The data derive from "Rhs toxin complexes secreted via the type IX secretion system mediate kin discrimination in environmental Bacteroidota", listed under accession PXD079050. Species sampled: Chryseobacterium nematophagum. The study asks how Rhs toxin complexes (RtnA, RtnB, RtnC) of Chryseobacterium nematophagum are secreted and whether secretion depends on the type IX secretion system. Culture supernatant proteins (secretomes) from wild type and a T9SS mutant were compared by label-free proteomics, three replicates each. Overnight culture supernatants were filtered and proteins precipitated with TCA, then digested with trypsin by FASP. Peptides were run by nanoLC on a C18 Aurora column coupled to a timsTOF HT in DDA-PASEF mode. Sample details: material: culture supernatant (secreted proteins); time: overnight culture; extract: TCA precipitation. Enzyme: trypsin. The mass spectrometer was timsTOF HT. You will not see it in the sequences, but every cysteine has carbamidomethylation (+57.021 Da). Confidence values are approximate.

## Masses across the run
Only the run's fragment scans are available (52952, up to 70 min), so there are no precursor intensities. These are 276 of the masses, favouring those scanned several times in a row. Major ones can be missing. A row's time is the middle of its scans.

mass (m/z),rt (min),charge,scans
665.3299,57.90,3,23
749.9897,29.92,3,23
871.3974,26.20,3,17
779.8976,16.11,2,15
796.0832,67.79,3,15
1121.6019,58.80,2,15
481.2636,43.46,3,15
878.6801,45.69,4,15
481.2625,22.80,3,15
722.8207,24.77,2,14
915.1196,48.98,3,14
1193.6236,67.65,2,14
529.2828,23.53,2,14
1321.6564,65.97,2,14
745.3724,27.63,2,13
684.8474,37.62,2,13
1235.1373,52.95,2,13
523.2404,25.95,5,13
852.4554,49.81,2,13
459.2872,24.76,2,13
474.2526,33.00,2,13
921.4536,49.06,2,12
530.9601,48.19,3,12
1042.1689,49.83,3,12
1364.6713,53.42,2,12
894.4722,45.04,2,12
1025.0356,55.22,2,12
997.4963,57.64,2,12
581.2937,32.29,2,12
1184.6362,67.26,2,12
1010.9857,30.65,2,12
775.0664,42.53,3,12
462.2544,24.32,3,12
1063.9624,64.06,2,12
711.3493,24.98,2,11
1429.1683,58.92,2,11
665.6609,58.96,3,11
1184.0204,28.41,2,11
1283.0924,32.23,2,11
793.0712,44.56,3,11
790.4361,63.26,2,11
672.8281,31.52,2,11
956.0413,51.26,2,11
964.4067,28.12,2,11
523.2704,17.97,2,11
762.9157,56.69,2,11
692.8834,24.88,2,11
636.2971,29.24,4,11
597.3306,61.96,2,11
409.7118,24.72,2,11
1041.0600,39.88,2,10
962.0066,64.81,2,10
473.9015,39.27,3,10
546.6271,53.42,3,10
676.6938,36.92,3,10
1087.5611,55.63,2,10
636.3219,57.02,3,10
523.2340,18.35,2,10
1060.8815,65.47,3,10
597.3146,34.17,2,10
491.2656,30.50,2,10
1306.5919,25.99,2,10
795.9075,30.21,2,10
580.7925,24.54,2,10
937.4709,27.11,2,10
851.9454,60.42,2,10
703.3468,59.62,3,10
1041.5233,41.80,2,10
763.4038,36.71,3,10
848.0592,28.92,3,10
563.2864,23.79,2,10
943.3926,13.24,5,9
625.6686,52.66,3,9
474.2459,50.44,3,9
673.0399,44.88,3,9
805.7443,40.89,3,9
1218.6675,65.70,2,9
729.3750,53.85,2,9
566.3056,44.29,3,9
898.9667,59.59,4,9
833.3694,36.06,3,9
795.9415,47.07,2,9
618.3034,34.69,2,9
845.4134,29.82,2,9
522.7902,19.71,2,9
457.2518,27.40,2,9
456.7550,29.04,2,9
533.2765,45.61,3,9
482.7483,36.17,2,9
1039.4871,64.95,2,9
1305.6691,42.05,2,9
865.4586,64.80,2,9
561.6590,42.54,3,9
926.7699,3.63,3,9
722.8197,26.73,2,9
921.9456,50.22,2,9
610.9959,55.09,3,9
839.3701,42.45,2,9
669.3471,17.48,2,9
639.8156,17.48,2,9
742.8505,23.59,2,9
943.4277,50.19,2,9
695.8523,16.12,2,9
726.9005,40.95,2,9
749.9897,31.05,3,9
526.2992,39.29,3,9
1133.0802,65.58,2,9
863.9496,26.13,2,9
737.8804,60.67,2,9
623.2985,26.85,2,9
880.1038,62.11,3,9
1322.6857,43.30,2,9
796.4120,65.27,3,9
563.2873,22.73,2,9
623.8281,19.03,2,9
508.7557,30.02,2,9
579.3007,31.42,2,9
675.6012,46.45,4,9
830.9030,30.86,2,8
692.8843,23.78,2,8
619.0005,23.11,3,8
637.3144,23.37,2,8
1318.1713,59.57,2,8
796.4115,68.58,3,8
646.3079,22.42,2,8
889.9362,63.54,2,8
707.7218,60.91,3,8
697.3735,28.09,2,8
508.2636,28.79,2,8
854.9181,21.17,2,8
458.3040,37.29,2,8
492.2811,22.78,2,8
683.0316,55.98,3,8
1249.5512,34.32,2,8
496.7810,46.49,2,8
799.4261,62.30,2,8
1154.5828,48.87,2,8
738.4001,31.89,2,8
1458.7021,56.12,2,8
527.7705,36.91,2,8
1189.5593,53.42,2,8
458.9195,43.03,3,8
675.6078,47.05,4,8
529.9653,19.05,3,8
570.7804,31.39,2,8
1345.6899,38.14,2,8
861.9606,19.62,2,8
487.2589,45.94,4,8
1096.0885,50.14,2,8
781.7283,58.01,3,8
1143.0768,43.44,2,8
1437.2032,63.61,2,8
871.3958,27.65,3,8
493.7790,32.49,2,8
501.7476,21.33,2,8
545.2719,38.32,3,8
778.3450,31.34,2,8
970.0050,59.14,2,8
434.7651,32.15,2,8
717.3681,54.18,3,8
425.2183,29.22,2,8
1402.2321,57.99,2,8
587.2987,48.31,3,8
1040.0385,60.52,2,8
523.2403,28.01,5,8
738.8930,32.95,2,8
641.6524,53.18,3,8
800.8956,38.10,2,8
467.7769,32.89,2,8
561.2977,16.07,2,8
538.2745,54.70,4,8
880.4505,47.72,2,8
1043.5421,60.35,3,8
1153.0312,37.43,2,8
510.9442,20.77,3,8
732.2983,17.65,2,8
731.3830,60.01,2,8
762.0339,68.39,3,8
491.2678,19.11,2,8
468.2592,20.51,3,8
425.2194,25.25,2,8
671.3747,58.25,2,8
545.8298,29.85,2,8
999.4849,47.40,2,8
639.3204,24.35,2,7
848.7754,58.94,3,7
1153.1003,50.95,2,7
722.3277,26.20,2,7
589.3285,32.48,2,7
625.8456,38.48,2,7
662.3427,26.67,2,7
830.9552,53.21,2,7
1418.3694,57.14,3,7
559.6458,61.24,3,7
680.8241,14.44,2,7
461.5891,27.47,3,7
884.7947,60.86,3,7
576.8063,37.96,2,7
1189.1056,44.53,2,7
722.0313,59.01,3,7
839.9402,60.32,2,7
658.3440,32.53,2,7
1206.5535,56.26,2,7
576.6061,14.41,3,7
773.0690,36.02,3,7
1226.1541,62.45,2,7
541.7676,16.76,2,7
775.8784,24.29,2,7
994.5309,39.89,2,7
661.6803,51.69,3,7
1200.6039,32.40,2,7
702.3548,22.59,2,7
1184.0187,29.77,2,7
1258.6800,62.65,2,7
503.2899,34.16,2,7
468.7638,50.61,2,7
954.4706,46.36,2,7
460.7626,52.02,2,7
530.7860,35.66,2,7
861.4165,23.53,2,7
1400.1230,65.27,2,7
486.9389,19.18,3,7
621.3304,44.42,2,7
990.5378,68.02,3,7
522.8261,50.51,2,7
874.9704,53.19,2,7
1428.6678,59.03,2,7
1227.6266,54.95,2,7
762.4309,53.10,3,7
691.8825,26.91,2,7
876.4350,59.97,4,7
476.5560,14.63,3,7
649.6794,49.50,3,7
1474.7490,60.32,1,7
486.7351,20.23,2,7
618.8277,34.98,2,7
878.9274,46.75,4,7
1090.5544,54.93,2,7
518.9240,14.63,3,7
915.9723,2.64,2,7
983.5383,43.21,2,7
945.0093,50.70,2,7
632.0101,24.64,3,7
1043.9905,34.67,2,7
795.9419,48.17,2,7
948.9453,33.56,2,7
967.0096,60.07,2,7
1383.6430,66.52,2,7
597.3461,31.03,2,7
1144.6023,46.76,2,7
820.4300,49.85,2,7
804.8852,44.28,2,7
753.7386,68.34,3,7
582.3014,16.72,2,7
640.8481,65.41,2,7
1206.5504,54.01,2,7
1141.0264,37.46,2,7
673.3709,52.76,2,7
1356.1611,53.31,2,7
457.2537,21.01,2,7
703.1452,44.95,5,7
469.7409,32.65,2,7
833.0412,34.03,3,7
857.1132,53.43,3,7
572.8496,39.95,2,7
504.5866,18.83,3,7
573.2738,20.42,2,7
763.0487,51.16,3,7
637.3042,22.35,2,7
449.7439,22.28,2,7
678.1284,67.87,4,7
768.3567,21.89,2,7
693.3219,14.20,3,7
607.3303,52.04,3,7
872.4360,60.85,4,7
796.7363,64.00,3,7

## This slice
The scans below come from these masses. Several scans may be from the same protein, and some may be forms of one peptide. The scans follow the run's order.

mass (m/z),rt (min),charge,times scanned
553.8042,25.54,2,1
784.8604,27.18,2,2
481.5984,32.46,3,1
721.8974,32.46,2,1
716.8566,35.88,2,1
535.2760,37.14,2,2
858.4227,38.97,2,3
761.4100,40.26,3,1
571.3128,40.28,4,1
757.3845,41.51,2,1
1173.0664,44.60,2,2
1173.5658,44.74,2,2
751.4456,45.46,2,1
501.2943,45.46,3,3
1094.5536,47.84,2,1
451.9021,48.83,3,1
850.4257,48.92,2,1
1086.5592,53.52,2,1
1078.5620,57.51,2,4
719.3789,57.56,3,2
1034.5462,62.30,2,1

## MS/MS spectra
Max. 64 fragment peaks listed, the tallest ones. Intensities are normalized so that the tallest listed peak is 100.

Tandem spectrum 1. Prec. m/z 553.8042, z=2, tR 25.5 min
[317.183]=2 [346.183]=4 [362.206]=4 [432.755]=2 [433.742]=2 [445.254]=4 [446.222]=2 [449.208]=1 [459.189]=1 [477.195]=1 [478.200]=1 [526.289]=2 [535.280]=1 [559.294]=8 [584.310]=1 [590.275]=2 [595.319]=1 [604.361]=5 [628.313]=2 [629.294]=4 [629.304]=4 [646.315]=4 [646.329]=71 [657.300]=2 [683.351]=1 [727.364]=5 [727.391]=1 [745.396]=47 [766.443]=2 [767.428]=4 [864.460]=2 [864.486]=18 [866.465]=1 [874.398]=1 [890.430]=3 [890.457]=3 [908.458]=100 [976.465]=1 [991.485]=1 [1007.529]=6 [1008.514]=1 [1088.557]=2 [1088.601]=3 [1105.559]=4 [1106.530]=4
Sequences that fit:
1) VVYVSNVGNR (confidence 99%)
Marked peaks: 908.458 is y_8; 646.329 is y_6; 745.396 is y_7; 559.294 is y_5; 1007.529 is y_9; 346.183 is y_3; 362.206 is b_3; 629.304 is y_6-NH3; 445.254 is y_4; 890.457 is y_8-H2O; 446.222 is y_8-NH3^2; 628.313 is y_6-H2O; 727.391 is y_7-H2O

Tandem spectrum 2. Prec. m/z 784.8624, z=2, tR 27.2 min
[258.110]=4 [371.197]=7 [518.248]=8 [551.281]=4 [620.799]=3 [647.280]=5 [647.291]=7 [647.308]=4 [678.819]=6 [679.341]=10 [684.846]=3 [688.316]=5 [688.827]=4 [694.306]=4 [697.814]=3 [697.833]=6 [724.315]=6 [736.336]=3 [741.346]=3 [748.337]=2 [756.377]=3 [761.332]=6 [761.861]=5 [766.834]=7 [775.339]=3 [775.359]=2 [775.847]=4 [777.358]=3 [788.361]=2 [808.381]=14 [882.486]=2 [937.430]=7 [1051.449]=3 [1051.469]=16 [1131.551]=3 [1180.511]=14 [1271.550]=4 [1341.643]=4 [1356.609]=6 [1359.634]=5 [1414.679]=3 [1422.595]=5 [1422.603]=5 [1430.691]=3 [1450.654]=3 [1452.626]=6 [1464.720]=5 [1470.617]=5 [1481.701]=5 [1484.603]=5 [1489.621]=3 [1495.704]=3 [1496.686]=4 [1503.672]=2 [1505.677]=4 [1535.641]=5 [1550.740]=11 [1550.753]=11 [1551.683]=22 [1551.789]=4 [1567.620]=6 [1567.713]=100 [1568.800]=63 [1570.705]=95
Sequences that fit:
1) SSTLENEEQEQFK (confidence 99%)
Marked peaks: 1051.469 is y_8; 808.381 is y_6; 1180.511 is y_9; 679.341 is y_5; 518.248 is b_5; 371.197 is b_4-H2O; 937.430 is y_7; 761.332 is b_7; 697.833 is y_11^2; 1422.603 is b_12; 1481.701 is y_12; 775.847 is prec-H2O^2; 551.281 is y_4; 258.110 is b_3-H2O; 647.308 is y_10^2; 688.827 is y_11-H2O^2; 741.346 is y_12^2

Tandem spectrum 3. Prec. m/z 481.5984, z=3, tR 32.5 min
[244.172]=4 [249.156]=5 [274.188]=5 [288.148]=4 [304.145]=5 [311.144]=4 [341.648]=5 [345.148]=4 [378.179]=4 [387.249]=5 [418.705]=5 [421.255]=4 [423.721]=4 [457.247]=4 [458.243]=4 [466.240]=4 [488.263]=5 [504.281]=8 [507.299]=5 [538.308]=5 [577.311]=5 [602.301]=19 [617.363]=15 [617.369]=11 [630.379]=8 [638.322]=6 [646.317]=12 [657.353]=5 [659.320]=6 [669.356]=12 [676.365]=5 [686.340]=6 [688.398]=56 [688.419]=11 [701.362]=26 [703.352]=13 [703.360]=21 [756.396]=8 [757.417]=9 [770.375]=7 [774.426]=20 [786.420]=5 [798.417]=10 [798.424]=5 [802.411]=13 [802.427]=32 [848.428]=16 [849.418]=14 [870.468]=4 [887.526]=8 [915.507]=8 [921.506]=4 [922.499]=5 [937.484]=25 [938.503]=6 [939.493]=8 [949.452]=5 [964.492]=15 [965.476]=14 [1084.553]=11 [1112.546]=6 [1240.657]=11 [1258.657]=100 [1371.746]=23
Sequences that fit:
1) AIYRPGQTVYFK (confidence 85%)
Marked peaks: 1258.657 is y_10; 1371.746 is y_11; 646.317 is internal PGQTVY; 1240.657 is y_10-H2O; 939.493 is y_8; 786.420 is b_7; 657.353 is y_5; 457.247 is y_3

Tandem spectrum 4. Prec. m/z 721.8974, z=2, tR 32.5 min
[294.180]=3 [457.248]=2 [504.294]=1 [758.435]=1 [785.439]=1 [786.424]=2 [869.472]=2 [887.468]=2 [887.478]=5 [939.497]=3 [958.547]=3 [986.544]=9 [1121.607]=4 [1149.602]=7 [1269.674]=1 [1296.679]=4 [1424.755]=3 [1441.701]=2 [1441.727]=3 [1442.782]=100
The same neutral mass as scan 3, in a different charge state and at about the same time. The peaks in common include that scan's b_7, y_3 and y_8.
Sequences that fit:
1) AIYRPGQTVYFK (confidence 99%)
Marked peaks: 1442.782 is prec; 986.544 is b_9; 1149.602 is b_10; 887.478 is b_8; 1121.607 is a_10; 1296.679 is b_11; 958.547 is a_9; 939.497 is y_8; 294.180 is y_2; 786.424 is b_7; 869.472 is b_8-H2O; 457.248 is y_3; 504.294 is b_4; 758.435 is a_7

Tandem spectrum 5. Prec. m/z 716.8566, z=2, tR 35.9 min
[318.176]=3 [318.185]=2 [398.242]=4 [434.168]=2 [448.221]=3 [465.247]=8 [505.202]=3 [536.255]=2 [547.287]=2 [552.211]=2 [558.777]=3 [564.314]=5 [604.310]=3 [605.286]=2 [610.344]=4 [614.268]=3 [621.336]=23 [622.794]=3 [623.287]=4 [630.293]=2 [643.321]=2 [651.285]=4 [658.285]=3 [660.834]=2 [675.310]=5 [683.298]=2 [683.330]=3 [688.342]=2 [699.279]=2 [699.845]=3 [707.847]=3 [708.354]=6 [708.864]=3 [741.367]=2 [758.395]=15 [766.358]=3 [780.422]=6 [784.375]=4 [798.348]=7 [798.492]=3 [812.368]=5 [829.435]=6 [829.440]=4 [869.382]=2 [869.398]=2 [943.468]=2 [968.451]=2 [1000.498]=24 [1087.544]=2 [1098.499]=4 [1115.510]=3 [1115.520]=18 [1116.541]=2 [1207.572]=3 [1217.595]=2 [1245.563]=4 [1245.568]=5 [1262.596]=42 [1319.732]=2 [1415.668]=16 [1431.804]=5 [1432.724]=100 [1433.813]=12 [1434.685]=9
Sequences that fit:
1) GIFDGNAHGVFNGK (confidence 99%)
Marked peaks: 1262.596 is y_12; 1000.498 is y_10; 621.336 is y_6; 1115.520 is b_11; 758.395 is y_7; 465.247 is y_4; 708.354 is prec-H2O^2 iso1; 829.435 is y_8; 812.368 is b_8; 564.314 is y_5; 675.310 is b_7; 1245.563 is y_12-NH3; 1098.499 is b_11-NH3; 784.375 is a_8; 623.287 is y_12-NH3^2; 707.847 is prec-H2O^2; 622.794 is y_12-H2O^2; 448.221 is y_4-NH3; 318.176 is y_3; 658.285 is b_7-NH3; 604.310 is y_6-NH3; 968.451 is b_10; 869.382 is b_9; 943.468 is y_9; 547.287 is y_5-NH3; 741.367 is y_7-NH3; 688.342 is y_13^2; 434.168 is internal FDGN; 318.185 is b_3

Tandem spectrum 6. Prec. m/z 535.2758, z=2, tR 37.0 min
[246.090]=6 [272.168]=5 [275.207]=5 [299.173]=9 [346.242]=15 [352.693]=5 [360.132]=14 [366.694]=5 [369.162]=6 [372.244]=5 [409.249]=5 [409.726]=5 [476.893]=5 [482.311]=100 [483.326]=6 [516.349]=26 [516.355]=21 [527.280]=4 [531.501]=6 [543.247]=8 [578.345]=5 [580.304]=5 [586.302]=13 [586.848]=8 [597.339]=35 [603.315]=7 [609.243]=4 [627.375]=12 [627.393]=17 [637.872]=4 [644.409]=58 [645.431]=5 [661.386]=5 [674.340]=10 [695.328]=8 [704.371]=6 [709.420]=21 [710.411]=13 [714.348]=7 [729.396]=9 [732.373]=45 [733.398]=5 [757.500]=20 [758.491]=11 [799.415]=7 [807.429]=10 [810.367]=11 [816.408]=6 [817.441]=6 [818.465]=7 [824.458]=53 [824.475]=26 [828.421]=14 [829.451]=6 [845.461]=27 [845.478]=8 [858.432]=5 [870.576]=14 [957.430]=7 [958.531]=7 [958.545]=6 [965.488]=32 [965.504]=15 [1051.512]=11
Sequences that fit:
1) NMNIDPLPR (confidence 99%)
Marked peaks: 482.311 is y_4; 824.458 is y_7; 597.339 is y_5; 360.132 is b_3; 710.411 is y_6; 807.429 is y_7-NH3; 299.173 is y_5^2; 246.090 is b_2; 272.168 is y_2; 580.304 is y_5-NH3
Apparently also in the isolation window: GKVFGNELLQGIAKK/3 at m/z 534.65, with 275.207 is y_2; 346.242 is y_3; 516.349 is y_5; 644.409 is y_6; 870.576 is y_8; 958.531 is b_9

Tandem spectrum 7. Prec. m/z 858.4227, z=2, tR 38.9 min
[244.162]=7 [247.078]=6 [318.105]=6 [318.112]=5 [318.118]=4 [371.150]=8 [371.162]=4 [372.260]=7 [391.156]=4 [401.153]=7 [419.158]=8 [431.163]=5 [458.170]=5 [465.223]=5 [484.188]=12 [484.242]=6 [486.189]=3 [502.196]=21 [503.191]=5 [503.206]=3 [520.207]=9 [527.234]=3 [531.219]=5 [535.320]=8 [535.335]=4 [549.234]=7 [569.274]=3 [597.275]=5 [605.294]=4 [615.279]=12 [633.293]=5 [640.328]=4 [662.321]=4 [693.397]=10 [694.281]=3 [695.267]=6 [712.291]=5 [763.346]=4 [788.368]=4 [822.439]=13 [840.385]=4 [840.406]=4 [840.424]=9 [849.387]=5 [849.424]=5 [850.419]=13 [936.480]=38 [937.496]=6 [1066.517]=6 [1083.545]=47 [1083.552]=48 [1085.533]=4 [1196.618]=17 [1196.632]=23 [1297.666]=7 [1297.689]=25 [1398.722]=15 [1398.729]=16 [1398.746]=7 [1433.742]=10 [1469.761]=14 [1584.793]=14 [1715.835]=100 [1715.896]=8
Sequences that fit:
1) MDATTIFNESAYKPK (confidence 99%)
Marked peaks: 1715.835 is prec; 1083.545 is y_9; 936.480 is y_8; 1297.689 is y_11; 1196.632 is y_10; 502.196 is b_5-H2O; 1398.729 is y_12; 1469.761 is y_13; 1584.793 is y_14; 822.439 is y_7; 615.279 is b_6-H2O; 693.397 is y_6; 520.207 is b_5; 419.158 is b_4; 535.320 is y_4; 372.260 is y_3; 401.153 is b_4-H2O; 244.162 is y_2; 247.078 is b_2; 1066.517 is y_9-NH3; 849.424 is prec-H2O^2; 633.293 is b_6; 318.112 is b_3; 605.294 is a_6; 640.328 is y_11-H2O^2

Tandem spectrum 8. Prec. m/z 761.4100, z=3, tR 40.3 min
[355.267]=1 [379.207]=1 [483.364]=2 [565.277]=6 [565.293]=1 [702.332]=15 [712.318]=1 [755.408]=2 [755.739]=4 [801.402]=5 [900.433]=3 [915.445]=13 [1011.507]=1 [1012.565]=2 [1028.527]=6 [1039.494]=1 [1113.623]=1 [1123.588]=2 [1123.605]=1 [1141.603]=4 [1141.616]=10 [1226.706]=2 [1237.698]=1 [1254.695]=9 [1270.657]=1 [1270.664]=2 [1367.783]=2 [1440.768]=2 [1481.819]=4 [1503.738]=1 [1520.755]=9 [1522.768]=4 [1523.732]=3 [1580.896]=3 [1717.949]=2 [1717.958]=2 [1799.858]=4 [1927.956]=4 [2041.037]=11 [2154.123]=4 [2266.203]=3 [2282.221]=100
Sequences that fit:
1) KLLKDDEGLEIINVHGEGFR (confidence 99%)
Marked peaks: 2282.221 is prec; 702.332 is y_6; 915.445 is y_8; 2041.037 is y_18; 1141.616 is b_10; 1254.695 is b_11; 1028.527 is y_9; 565.277 is y_5; 801.402 is y_7; 1481.819 is b_13; 2154.123 is y_19; 1927.956 is y_17; 1799.858 is y_16; 755.739 is prec-NH3^3; 900.433 is y_16^2; 1580.896 is b_14; 1367.783 is b_12; 755.408 is prec-H2O^3; 1226.706 is a_11; 1717.949 is b_15; 1440.768 is y_13; 1012.565 is b_9; 483.364 is b_4; 379.207 is y_3; 1113.623 is a_10; 1011.507 is y_9-NH3; 1123.605 is b_10-H2O; 1270.657 is y_11; 355.267 is b_3

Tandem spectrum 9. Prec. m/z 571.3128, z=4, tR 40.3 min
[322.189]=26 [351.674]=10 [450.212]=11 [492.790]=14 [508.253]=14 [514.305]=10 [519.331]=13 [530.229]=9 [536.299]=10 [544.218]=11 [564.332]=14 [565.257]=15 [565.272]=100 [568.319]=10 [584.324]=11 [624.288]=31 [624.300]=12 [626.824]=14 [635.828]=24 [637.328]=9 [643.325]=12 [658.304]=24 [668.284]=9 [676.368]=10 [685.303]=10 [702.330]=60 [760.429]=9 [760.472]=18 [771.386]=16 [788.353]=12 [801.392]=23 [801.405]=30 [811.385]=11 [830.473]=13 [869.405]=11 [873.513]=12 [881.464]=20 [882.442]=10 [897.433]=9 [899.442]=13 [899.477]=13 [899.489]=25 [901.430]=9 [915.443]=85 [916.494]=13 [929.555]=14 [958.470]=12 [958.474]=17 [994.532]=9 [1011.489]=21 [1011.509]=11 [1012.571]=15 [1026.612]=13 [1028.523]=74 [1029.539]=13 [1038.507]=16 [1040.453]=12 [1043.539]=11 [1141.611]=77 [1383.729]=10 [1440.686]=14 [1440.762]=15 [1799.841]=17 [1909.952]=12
Same neutral mass as scan 8, in a different charge state and at about the same time. Recurring here: that scan's b_10, y_5, y_6, y_7, y_8, y_9, y_13 and y_16.
Sequences that fit:
1) KLLKDDEGLEIINVHGEGFR (confidence 99%)
Marked peaks: 565.272 is y_5; 915.443 is y_8; 1141.611 is b_10; 1028.523 is y_9; 702.330 is y_6; 801.405 is y_7; 322.189 is y_2; 899.489 is b_8; 635.828 is y_11^2; 881.464 is b_8-H2O; 1799.841 is y_16; 1440.762 is y_13; 1012.571 is b_9; 508.253 is y_4; 626.824 is y_11-H2O^2; 1909.952 is y_17-H2O; 643.325 is y_17^3; 1011.509 is y_9-NH3; 685.303 is y_6-NH3; 882.442 is b_8-NH3; 1383.729 is y_12; 351.674 is y_6^2; 897.433 is y_8-H2O

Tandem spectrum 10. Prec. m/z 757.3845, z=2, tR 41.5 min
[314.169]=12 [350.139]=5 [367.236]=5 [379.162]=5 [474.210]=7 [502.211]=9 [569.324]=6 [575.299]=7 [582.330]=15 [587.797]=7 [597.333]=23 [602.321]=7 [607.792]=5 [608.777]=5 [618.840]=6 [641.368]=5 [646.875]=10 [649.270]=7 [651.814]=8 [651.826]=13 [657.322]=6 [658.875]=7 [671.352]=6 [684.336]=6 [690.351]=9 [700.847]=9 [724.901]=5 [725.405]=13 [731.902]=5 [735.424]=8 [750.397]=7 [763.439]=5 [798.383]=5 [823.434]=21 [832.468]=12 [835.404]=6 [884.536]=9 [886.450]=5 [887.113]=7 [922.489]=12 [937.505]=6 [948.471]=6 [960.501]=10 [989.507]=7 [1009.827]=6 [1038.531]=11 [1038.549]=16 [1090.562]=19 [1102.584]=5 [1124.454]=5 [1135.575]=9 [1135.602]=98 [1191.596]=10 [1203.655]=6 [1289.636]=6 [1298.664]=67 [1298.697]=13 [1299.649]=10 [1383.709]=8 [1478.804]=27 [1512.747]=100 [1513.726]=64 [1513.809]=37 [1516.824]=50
Sequences that fit:
1) SQYPTSSFIENIK (confidence 90%)
Marked peaks: 1135.602 is y_10; 1298.664 is y_11; 1038.549 is y_9; 937.505 is y_8; 379.162 is b_3; 763.439 is y_6

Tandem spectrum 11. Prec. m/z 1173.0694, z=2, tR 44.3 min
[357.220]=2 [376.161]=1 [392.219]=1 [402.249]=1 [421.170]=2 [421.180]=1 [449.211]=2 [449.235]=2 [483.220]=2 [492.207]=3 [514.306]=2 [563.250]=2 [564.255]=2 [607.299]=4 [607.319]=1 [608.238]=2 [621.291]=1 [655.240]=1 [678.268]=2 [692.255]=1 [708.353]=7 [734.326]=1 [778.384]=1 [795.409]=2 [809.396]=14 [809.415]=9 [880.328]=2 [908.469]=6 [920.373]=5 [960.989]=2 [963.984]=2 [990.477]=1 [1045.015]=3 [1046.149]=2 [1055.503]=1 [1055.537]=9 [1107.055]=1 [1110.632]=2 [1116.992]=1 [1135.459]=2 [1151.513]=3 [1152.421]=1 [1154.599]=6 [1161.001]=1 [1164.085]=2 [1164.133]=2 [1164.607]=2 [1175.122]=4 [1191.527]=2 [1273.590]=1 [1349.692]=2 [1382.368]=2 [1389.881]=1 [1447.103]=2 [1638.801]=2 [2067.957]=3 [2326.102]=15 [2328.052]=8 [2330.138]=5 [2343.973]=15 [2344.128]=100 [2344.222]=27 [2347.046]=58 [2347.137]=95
Sequences that fit:
1) DAAYAADQNGTLVFVTTGTGTSGK (confidence 90%)
Marked peaks: 809.396 is y_9; 1055.537 is y_11; 708.353 is y_8; 908.469 is y_10; 1154.599 is y_12; 920.373 is b_9; 607.299 is y_7; 492.207 is b_5; 421.170 is b_4; 449.235 is y_5; 678.268 is b_7; 563.250 is b_6; 1191.527 is b_12; 392.219 is y_4; 1107.055 is y_23-NH3^2; 1273.590 is b_13-NH3

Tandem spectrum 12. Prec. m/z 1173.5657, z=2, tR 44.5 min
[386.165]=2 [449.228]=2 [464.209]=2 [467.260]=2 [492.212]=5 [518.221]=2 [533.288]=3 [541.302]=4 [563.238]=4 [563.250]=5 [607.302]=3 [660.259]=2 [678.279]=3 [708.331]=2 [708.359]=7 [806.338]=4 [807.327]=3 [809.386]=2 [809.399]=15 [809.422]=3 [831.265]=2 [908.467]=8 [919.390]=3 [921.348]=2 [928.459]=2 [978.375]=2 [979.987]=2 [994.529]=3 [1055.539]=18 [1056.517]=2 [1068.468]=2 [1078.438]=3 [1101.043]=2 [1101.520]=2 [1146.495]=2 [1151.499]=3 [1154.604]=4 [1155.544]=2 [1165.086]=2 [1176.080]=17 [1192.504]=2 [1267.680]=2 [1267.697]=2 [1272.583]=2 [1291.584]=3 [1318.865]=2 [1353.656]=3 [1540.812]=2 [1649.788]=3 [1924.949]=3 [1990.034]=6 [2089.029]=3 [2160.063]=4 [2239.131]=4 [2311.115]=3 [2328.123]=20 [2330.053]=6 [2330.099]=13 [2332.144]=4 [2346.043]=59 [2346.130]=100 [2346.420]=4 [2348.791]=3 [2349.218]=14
Relative to scan 11, the neutral mass is about 0.99 Da heavier. The peaks in common include scan 11's b_7, y_5, y_7, y_8, y_9, y_10, y_11 and y_12. Shifted by that mass: scan 11's b_9 to 921.348, b_12 to 1192.504.
Sequences that fit:
1) DAAYAADQN(+0.98)GTLVFVTTGTGTSGK (confidence 95%)
Marked peaks: 2346.130 is prec; 1055.539 is y_11; 809.399 is y_9; 908.467 is y_10; 708.359 is y_8; 563.250 is b_6; 492.212 is b_5; 2160.063 is y_22; 1154.604 is y_12; 806.338 is b_8; 607.302 is y_7; 678.279 is b_7; 2089.029 is y_21; 1291.584 is b_13; 386.165 is internal AADQ; 921.348 is b_9; 978.375 is b_10; 1540.812 is y_16; 1192.504 is b_12; 1267.697 is y_13; 449.228 is y_5; 660.259 is b_7-H2O

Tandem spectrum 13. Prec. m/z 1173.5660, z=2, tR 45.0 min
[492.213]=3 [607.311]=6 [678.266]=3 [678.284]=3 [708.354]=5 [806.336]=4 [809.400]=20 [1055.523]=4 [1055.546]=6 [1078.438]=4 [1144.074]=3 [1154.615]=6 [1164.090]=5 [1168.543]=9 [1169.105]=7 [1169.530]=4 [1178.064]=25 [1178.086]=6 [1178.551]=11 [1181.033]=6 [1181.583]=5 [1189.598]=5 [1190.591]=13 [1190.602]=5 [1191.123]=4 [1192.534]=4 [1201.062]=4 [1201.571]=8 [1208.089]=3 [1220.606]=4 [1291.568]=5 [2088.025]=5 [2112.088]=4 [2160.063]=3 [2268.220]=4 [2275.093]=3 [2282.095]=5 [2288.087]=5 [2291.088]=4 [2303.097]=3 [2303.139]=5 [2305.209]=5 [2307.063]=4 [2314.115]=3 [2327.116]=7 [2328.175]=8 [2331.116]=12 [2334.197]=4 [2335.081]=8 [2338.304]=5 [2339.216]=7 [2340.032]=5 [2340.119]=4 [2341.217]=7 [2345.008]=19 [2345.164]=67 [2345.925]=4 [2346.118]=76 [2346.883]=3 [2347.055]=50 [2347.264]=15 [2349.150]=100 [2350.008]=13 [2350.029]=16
Same precursor as scan 12 and at about the same time. Recurring here: scan 12's b_7, b_8, y_7, y_8, y_9, y_11, y_12 and y_22.
Sequences that fit:
1) DAAYAADQN(+0.98)GTLVFVTTGTGTSGK (confidence 75%)
Marked peaks: 2346.118 is prec; 809.400 is y_9; 1055.546 is y_11; 1154.615 is y_12; 607.311 is y_7; 708.354 is y_8; 806.336 is b_8; 1192.534 is b_12; 2160.063 is y_22; 678.284 is b_7; 492.213 is b_5

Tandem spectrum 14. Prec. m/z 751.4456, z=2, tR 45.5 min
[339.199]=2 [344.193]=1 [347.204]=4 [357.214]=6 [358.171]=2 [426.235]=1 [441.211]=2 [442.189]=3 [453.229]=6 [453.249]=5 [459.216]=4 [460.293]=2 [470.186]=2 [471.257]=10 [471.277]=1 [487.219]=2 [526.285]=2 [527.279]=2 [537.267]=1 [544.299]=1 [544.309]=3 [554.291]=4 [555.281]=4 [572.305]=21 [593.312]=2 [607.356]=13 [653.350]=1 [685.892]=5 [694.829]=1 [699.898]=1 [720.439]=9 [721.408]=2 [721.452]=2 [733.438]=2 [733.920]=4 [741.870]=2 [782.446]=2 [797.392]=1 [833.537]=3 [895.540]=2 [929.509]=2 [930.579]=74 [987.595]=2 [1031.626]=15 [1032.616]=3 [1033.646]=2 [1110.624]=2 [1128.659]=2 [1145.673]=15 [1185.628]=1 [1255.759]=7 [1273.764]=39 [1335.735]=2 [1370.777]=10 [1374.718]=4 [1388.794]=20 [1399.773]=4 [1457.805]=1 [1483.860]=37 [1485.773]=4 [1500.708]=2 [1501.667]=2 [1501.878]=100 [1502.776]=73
Sequences that fit:
1) IDKNTPIIFLTAR (confidence 99%)
Marked peaks: 1501.878 is prec; 930.579 is y_8; 1273.764 is y_11; 572.305 is b_5; 1388.794 is y_12; 1031.626 is y_9; 1145.673 is y_10; 607.356 is y_5; 471.257 is b_4; 1370.777 is y_12-H2O; 720.439 is y_6; 1255.759 is y_11-H2O; 357.214 is b_3; 685.892 is y_12-H2O^2; 453.249 is b_4-H2O; 347.204 is y_3; 554.291 is b_5-H2O; 555.281 is b_5-NH3; 544.309 is a_5; 782.446 is b_7; 358.171 is internal DKN; 339.199 is b_3-H2O; 460.293 is y_4; 426.235 is internal NTPI; 344.193 is internal KNT

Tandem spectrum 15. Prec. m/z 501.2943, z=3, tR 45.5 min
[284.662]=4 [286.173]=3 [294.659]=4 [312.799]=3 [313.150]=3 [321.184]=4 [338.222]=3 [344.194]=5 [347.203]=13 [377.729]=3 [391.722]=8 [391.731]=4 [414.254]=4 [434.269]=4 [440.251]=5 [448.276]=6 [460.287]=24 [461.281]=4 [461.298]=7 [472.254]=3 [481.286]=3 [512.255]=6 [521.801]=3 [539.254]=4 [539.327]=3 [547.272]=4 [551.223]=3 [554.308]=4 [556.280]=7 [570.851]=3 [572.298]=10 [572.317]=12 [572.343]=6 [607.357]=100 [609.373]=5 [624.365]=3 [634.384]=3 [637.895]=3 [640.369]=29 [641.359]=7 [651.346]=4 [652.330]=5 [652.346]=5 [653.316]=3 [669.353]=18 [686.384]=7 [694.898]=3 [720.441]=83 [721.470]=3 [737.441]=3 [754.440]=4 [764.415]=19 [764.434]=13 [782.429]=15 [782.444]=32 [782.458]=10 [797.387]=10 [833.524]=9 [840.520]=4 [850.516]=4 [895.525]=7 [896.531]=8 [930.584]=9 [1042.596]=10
Same neutral mass as scan 14, in a different charge state and at about the same time. Recurring here: scan 14's b_5, b_7, y_3, y_4, y_5, y_6 and y_8.
Sequences that fit:
1) IDKNTPIIFLTAR (confidence 98%)
Marked peaks: 607.357 is y_5; 720.441 is y_6; 782.444 is b_7; 460.287 is y_4; 669.353 is b_6; 347.203 is y_3; 764.434 is b_7-H2O; 1042.596 is b_9; 572.298 is b_5; 930.584 is y_8; 833.524 is y_7; 896.531 is b_8 iso1; 391.722 is b_7^2; 895.525 is b_8; 686.384 is y_12-NH3^2; 641.359 is a_6; 652.330 is b_6-NH3; 344.194 is internal KNT; 651.346 is b_6-H2O; 521.801 is b_9^2; 694.898 is y_12^2; 313.150 is internal NTP

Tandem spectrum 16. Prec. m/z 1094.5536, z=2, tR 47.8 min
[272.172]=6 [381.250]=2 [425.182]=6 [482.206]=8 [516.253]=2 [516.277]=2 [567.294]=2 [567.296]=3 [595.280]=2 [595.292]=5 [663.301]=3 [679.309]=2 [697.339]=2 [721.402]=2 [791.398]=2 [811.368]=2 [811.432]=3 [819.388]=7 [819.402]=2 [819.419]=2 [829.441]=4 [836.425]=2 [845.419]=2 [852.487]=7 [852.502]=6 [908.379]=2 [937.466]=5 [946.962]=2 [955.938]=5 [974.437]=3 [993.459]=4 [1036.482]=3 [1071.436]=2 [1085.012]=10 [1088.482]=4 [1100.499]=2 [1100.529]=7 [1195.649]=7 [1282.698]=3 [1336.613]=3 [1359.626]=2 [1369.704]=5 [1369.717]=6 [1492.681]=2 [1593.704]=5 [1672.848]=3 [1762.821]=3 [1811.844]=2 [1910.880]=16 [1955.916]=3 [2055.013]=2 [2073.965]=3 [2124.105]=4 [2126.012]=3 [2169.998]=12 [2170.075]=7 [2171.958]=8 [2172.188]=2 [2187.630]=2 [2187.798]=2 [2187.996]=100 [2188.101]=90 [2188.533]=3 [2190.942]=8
Sequences that fit:
1) STLDVM(+15.99)GVSSPM(+15.99)VPDGVLVPR (confidence 90%)
Marked peaks: 2188.101 is prec; 1195.649 is y_11; 852.487 is y_8; 819.388 is b_8; 272.172 is y_2; 1369.717 is y_13; 993.459 is b_10; 1672.848 is y_16; 1282.698 is y_12; 663.301 is b_6; 1336.613 is b_13; 791.398 is a_8
Apparently also in the isolation window: NYFGITDNYYTDM(+15.99)TGLVGK/2 at m/z 1094.50, with 425.182 is b_3; 482.206 is b_4; 595.292 is b_5; 811.368 is b_7; 836.425 is y_8; 937.466 is y_9; 1100.529 is y_10; 1593.704 is y_14; 1910.880 is y_17

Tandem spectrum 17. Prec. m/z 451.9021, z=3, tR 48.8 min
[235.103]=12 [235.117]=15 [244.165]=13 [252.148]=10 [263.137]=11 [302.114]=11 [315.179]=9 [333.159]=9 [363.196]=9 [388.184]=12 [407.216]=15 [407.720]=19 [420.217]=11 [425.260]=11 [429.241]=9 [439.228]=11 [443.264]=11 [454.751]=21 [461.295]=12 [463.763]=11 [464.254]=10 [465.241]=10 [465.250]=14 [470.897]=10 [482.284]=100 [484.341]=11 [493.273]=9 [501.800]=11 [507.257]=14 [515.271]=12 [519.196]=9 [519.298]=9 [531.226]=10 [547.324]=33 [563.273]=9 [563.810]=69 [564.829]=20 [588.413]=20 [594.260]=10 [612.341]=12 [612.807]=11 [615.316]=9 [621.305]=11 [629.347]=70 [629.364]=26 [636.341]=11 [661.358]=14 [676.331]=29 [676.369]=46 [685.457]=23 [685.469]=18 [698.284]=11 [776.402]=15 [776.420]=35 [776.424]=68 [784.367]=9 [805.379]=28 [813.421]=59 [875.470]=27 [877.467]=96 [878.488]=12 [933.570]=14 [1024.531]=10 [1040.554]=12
Sequences that fit:
1) ITDFTFFGLHR (confidence 99%)
Marked peaks: 482.284 is y_4; 877.467 is y_7; 629.347 is y_5; 776.420 is y_6; 465.250 is internal FFGL; 425.260 is y_3; 1024.531 is y_8; 315.179 is y_5^2

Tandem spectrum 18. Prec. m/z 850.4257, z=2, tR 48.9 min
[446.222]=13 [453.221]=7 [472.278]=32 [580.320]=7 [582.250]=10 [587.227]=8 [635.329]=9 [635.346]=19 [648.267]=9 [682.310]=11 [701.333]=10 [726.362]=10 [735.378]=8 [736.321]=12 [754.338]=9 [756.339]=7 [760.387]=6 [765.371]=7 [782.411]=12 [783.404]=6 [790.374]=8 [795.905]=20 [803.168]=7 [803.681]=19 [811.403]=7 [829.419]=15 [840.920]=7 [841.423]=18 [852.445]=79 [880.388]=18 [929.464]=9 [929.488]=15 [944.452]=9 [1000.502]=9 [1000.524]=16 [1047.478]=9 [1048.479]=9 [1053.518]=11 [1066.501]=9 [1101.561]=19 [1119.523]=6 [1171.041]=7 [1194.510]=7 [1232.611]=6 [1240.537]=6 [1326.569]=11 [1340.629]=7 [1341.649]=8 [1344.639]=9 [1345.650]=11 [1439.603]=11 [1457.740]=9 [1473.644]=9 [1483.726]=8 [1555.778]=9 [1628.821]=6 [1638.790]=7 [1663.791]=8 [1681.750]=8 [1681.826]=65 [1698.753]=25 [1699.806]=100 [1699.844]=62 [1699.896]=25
Sequences that fit:
1) QNLNETAFFYPDLK (confidence 99%)
Marked peaks: 1699.844 is prec; 472.278 is y_4; 1101.561 is y_9; 635.346 is y_5; 841.423 is prec-H2O^2; 1000.524 is y_8; 929.488 is y_7; 782.411 is y_6; 682.310 is b_6-H2O; 1345.650 is y_11 iso1; 582.250 is b_5-NH3; 754.338 is b_7-NH3; 1457.740 is y_12; 1048.479 is b_9-NH3; 1047.478 is b_9-H2O; 1344.639 is y_11; 765.371 is y_6-NH3

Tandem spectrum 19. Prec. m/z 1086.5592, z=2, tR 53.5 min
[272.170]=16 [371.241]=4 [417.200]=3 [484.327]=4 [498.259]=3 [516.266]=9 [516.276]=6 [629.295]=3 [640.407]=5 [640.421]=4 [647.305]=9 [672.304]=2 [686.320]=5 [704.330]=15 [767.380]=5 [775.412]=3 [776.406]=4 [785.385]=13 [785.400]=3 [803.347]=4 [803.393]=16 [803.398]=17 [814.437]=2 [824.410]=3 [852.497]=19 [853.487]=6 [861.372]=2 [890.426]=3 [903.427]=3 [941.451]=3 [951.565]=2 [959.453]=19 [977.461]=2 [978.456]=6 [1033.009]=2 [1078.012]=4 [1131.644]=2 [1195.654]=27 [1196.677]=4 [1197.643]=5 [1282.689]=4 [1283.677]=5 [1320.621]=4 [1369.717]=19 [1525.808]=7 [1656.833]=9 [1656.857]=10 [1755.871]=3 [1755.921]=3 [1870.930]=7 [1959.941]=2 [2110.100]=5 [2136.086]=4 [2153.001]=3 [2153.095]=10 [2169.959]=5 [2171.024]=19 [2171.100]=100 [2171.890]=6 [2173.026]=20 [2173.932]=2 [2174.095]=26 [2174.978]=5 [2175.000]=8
Relative to scan 16, the neutral mass is about 15.99 Da lighter. Recurring here: that scan's y_2, y_8, y_11, y_12 and y_13. Shifted by that mass: that scan's b_6 to 647.305, b_8 to 803.398, b_10 to 977.461, b_13 to 1320.621.
Sequences that fit:
1) STLDVMGVSSPM(+15.99)VPDGVLVPR (confidence 99%)
Marked peaks: 1195.654 is y_11; 852.497 is y_8; 959.453 is b_10-H2O; 1369.717 is y_13; 803.398 is b_8; 272.170 is y_2; 704.330 is b_7; 785.385 is b_8-H2O; 516.266 is b_5; 647.305 is b_6; 1525.808 is y_15; 1870.930 is y_18; 686.320 is b_7-H2O; 484.327 is y_4; 640.421 is y_6; 1320.621 is b_13; 1282.689 is y_12; 371.241 is y_3; 498.259 is b_5-H2O; 417.200 is b_4; 1755.921 is y_17; 890.426 is b_9; 629.295 is b_6-H2O; 951.565 is y_9; 977.461 is b_10

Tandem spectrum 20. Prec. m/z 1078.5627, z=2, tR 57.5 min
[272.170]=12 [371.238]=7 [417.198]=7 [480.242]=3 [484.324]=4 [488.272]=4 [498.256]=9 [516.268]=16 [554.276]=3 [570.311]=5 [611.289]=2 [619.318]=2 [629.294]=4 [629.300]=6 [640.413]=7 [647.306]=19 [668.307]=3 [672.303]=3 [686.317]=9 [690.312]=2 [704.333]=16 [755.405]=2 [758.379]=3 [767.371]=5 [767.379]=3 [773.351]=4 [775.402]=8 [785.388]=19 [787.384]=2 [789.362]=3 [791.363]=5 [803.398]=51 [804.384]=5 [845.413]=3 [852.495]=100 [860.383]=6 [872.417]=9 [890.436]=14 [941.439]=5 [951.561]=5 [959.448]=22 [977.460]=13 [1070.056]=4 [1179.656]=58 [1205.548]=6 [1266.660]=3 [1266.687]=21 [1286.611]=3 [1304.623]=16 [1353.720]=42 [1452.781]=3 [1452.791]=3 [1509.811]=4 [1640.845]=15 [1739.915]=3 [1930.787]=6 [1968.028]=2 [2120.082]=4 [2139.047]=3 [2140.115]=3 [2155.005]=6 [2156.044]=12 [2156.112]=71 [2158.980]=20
Relative to scan 19, this peptide measures about 15.99 Da lighter. Shared peaks include that scan's b_9, b_10, y_2, y_3, y_4, y_6, y_8 and y_9. Shifted by that mass: that scan's b_13 to 1304.623, y_11 to 1179.656, y_12 to 1266.687, y_13 to 1353.720, y_15 to 1509.811.
Sequences that fit:
1) STLDVMGVSSPMVPDGVLVPR (confidence 99%)
Marked peaks: 852.495 is y_8; 2156.112 is prec; 1179.656 is y_11; 803.398 is b_8; 1353.720 is y_13; 959.448 is b_10-H2O; 1266.687 is y_12; 785.388 is b_8-H2O; 647.306 is b_6; 516.268 is b_5; 1304.623 is b_13; 704.333 is b_7; 1640.845 is y_16; 890.436 is b_9; 977.460 is b_10; 272.170 is y_2; 498.256 is b_5-H2O; 686.317 is b_7-H2O; 872.417 is b_9-H2O; 775.402 is a_8; 640.413 is y_6; 417.198 is b_4; 371.238 is y_3; 1205.548 is b_12; 951.561 is y_9; 484.324 is y_4; 629.294 is b_6-H2O; 1070.056 is prec-NH3^2; 1509.811 is y_15; 488.272 is a_5; 1286.611 is b_13-H2O; 1739.915 is y_17; 1452.791 is y_14; 755.405 is y_15^2; 1968.028 is y_19

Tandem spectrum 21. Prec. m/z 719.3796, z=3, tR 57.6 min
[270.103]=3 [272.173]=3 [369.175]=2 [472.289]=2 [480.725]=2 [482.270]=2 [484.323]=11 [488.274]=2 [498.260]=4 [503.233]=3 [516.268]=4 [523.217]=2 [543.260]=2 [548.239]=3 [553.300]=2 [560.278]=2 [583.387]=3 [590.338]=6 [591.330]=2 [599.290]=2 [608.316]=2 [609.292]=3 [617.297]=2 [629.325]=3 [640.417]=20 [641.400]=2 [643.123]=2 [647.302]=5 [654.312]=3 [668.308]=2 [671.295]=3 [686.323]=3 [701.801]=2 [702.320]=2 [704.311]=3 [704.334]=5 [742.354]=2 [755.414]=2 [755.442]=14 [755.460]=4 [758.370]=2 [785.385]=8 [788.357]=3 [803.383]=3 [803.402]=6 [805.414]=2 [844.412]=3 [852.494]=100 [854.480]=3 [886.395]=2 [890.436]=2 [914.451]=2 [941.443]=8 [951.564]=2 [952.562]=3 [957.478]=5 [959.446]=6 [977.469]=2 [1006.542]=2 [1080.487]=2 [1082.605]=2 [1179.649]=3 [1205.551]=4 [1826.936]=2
The same neutral mass as scan 20, at another charge and at about the same time. Shared peaks include that scan's b_12, y_2, y_4, y_6, y_8, y_9, y_11 and y_15^2.
Sequences that fit:
1) STLDVMGVSSPMVPDGVLVPR (confidence 99%)
Marked peaks: 852.494 is y_8; 640.417 is y_6; 755.442 is y_7; 484.323 is y_4; 785.385 is b_8-H2O; 959.446 is b_10-H2O; 803.402 is b_8; 590.338 is y_11^2; 647.302 is b_6; 704.334 is b_7; 516.268 is b_5; 498.260 is b_5-H2O; 1205.551 is b_12; 583.387 is y_5; 686.323 is b_7-H2O; 1179.649 is y_11; 272.173 is y_2; 951.564 is y_9; 755.414 is y_15^2; 488.274 is a_5; 977.469 is b_10; 369.175 is internal VPDG; 890.436 is b_9; 1082.605 is y_10

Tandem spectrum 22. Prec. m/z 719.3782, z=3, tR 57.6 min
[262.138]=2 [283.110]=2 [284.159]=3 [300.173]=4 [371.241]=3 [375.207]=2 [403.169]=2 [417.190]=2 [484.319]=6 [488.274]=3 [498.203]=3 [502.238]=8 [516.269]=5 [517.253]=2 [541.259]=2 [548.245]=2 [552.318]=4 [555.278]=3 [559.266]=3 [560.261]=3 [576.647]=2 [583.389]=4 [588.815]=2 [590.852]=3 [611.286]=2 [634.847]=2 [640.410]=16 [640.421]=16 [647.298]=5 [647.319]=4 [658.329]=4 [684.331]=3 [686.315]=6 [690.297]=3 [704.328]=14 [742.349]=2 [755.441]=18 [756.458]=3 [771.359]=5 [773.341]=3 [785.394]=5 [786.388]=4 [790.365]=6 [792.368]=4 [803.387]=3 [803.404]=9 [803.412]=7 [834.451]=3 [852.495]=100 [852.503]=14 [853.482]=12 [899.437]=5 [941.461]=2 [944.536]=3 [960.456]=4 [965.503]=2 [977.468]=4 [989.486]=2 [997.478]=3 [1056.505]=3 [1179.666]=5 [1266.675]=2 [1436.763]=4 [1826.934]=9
The same neutral mass as scan 20, in a different charge state and at about the same time. Recurring here: that scan's b_8, b_10, y_3, y_4, y_6, y_8, y_11 and y_12.
Sequences that fit:
1) STLDVMGVSSPMVPDGVLVPR (confidence 99%)
Marked peaks: 852.495 is y_8; 755.441 is y_7; 640.410 is y_6; 704.328 is b_7; 803.404 is b_8; 686.315 is b_7-H2O; 484.319 is y_4; 516.269 is b_5; 785.394 is b_8-H2O; 1179.666 is y_11; 647.298 is b_6; 977.468 is b_10; 583.389 is y_5; 371.241 is y_3; 488.274 is a_5; 1056.505 is b_11-H2O; 284.159 is b_3-H2O; 1266.675 is y_12; 417.190 is b_4

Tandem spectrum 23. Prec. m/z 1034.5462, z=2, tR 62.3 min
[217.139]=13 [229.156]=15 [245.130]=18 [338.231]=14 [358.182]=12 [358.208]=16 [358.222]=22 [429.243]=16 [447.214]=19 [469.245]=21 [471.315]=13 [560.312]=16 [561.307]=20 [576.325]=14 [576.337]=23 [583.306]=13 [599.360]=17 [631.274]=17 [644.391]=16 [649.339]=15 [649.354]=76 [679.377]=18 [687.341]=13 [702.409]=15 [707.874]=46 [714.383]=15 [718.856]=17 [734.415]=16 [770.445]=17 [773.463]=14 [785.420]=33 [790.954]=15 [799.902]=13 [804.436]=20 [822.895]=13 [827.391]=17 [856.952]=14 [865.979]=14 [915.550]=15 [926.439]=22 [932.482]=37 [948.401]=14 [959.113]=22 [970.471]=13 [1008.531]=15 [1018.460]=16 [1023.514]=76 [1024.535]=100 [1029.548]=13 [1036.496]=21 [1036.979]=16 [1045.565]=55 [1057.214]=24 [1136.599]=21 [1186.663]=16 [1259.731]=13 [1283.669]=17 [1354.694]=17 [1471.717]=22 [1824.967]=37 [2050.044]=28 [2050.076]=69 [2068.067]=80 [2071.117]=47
Sequences that fit:
1) IMILQDAFLPNYPEYLK (confidence 99%)
Marked peaks: 2068.067 is prec; 649.354 is y_5; 1023.514 is y_8; 1045.565 is b_9; 932.482 is b_8; 785.420 is b_7; 358.222 is b_3; 1136.599 is y_9; 245.130 is b_2; 599.360 is b_5; 1283.669 is y_10; 1354.694 is y_11; 714.383 is b_6; 217.139 is a_2

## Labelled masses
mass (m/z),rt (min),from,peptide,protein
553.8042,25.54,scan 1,VVYVSNVGNR,Uncharacterized protein (A0A3M7LDC3)
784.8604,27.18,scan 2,SSTLENEEQEQFK,DNA-binding response regulator (A0A3M7LH95)
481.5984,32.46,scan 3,AIYRPGQTVYFK,Alpha-2-macroglobulin domain-containing protein (A0A3M7LAV8)
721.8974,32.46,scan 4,AIYRPGQTVYFK,Alpha-2-macroglobulin domain-containing protein (A0A3M7LAV8)
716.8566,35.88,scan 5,GIFDGNAHGVFNGK,sufD
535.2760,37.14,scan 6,NMNIDPLPR,Uncharacterized protein (A0A3M7LDC3)
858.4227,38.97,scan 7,MDATTIFNESAYKPK,Gliding motility protein GldB (A0A3M7LD72)
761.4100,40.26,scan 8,KLLKDDEGLEIINVHGEGFR,DNA-binding response regulator (A0A3M7LH95)
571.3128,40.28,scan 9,KLLKDDEGLEIINVHGEGFR,DNA-binding response regulator (A0A3M7LH95)
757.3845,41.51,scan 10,SQYPTSSFIENIK,Alpha-2-macroglobulin domain-containing protein (A0A3M7LAV8)
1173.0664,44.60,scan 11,DAAYAADQNGTLVFVTTGTGTSGK,Uncharacterized protein (A0A3M7LDC3)
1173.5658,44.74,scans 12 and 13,DAAYAADQN(+0.98)GTLVFVTTGTGTSGK,Uncharacterized protein (A0A3M7LDC3)
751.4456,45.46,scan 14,IDKNTPIIFLTAR,DNA-binding response regulator (A0A3M7LH95)
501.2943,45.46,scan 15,IDKNTPIIFLTAR,DNA-binding response regulator (A0A3M7LH95)
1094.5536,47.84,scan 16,STLDVM(+15.99)GVSSPM(+15.99)VPDGVLVPR,Uncharacterized protein (A0A3M7LDC3)
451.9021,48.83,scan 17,ITDFTFFGLHR,Alpha-2-macroglobulin domain-containing protein (A0A3M7LAV8)
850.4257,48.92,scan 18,QNLNETAFFYPDLK,Alpha-2-macroglobulin domain-containing protein (A0A3M7LAV8)
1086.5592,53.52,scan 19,STLDVMGVSSPM(+15.99)VPDGVLVPR,Uncharacterized protein (A0A3M7LDC3)
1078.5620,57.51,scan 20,STLDVMGVSSPMVPDGVLVPR,Uncharacterized protein (A0A3M7LDC3)
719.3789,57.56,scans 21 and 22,STLDVMGVSSPMVPDGVLVPR,Uncharacterized protein (A0A3M7LDC3)
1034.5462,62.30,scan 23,IMILQDAFLPNYPEYLK,Gliding motility protein GldB (A0A3M7LD72)

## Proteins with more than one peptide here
- Scans 1, 6, 11, 12, 16, 19, 20, 21 and 22: 4 peptides of Uncharacterized protein (D1632_01880, A0A3M7LDC3). These scans cover residues 29-49, 59-82 and 156-174 of its 203 residues. Scan 13 may belong here too.
- Scans 2, 8, 9, 14 and 15: 3 peptides of DNA-binding response regulator (D1631_02335, A0A3M7LH95). These scans cover residues 71-83, 121-133 and 204-223 of its 228 residues.
- Scans 3, 4, 10, 17 and 18: 4 peptides of Alpha-2-macroglobulin domain-containing protein (D1632_08670, A0A3M7LAV8). These scans cover residues 305-317, 557-568, 1186-1199 and 1623-1633 of its 1952 residues.
- Scans 7 and 23: 2 peptides of Gliding motility protein GldB (D1632_07180, A0A3M7LD72). These scans cover residues 208-224 and 311-325 of its 325 residues.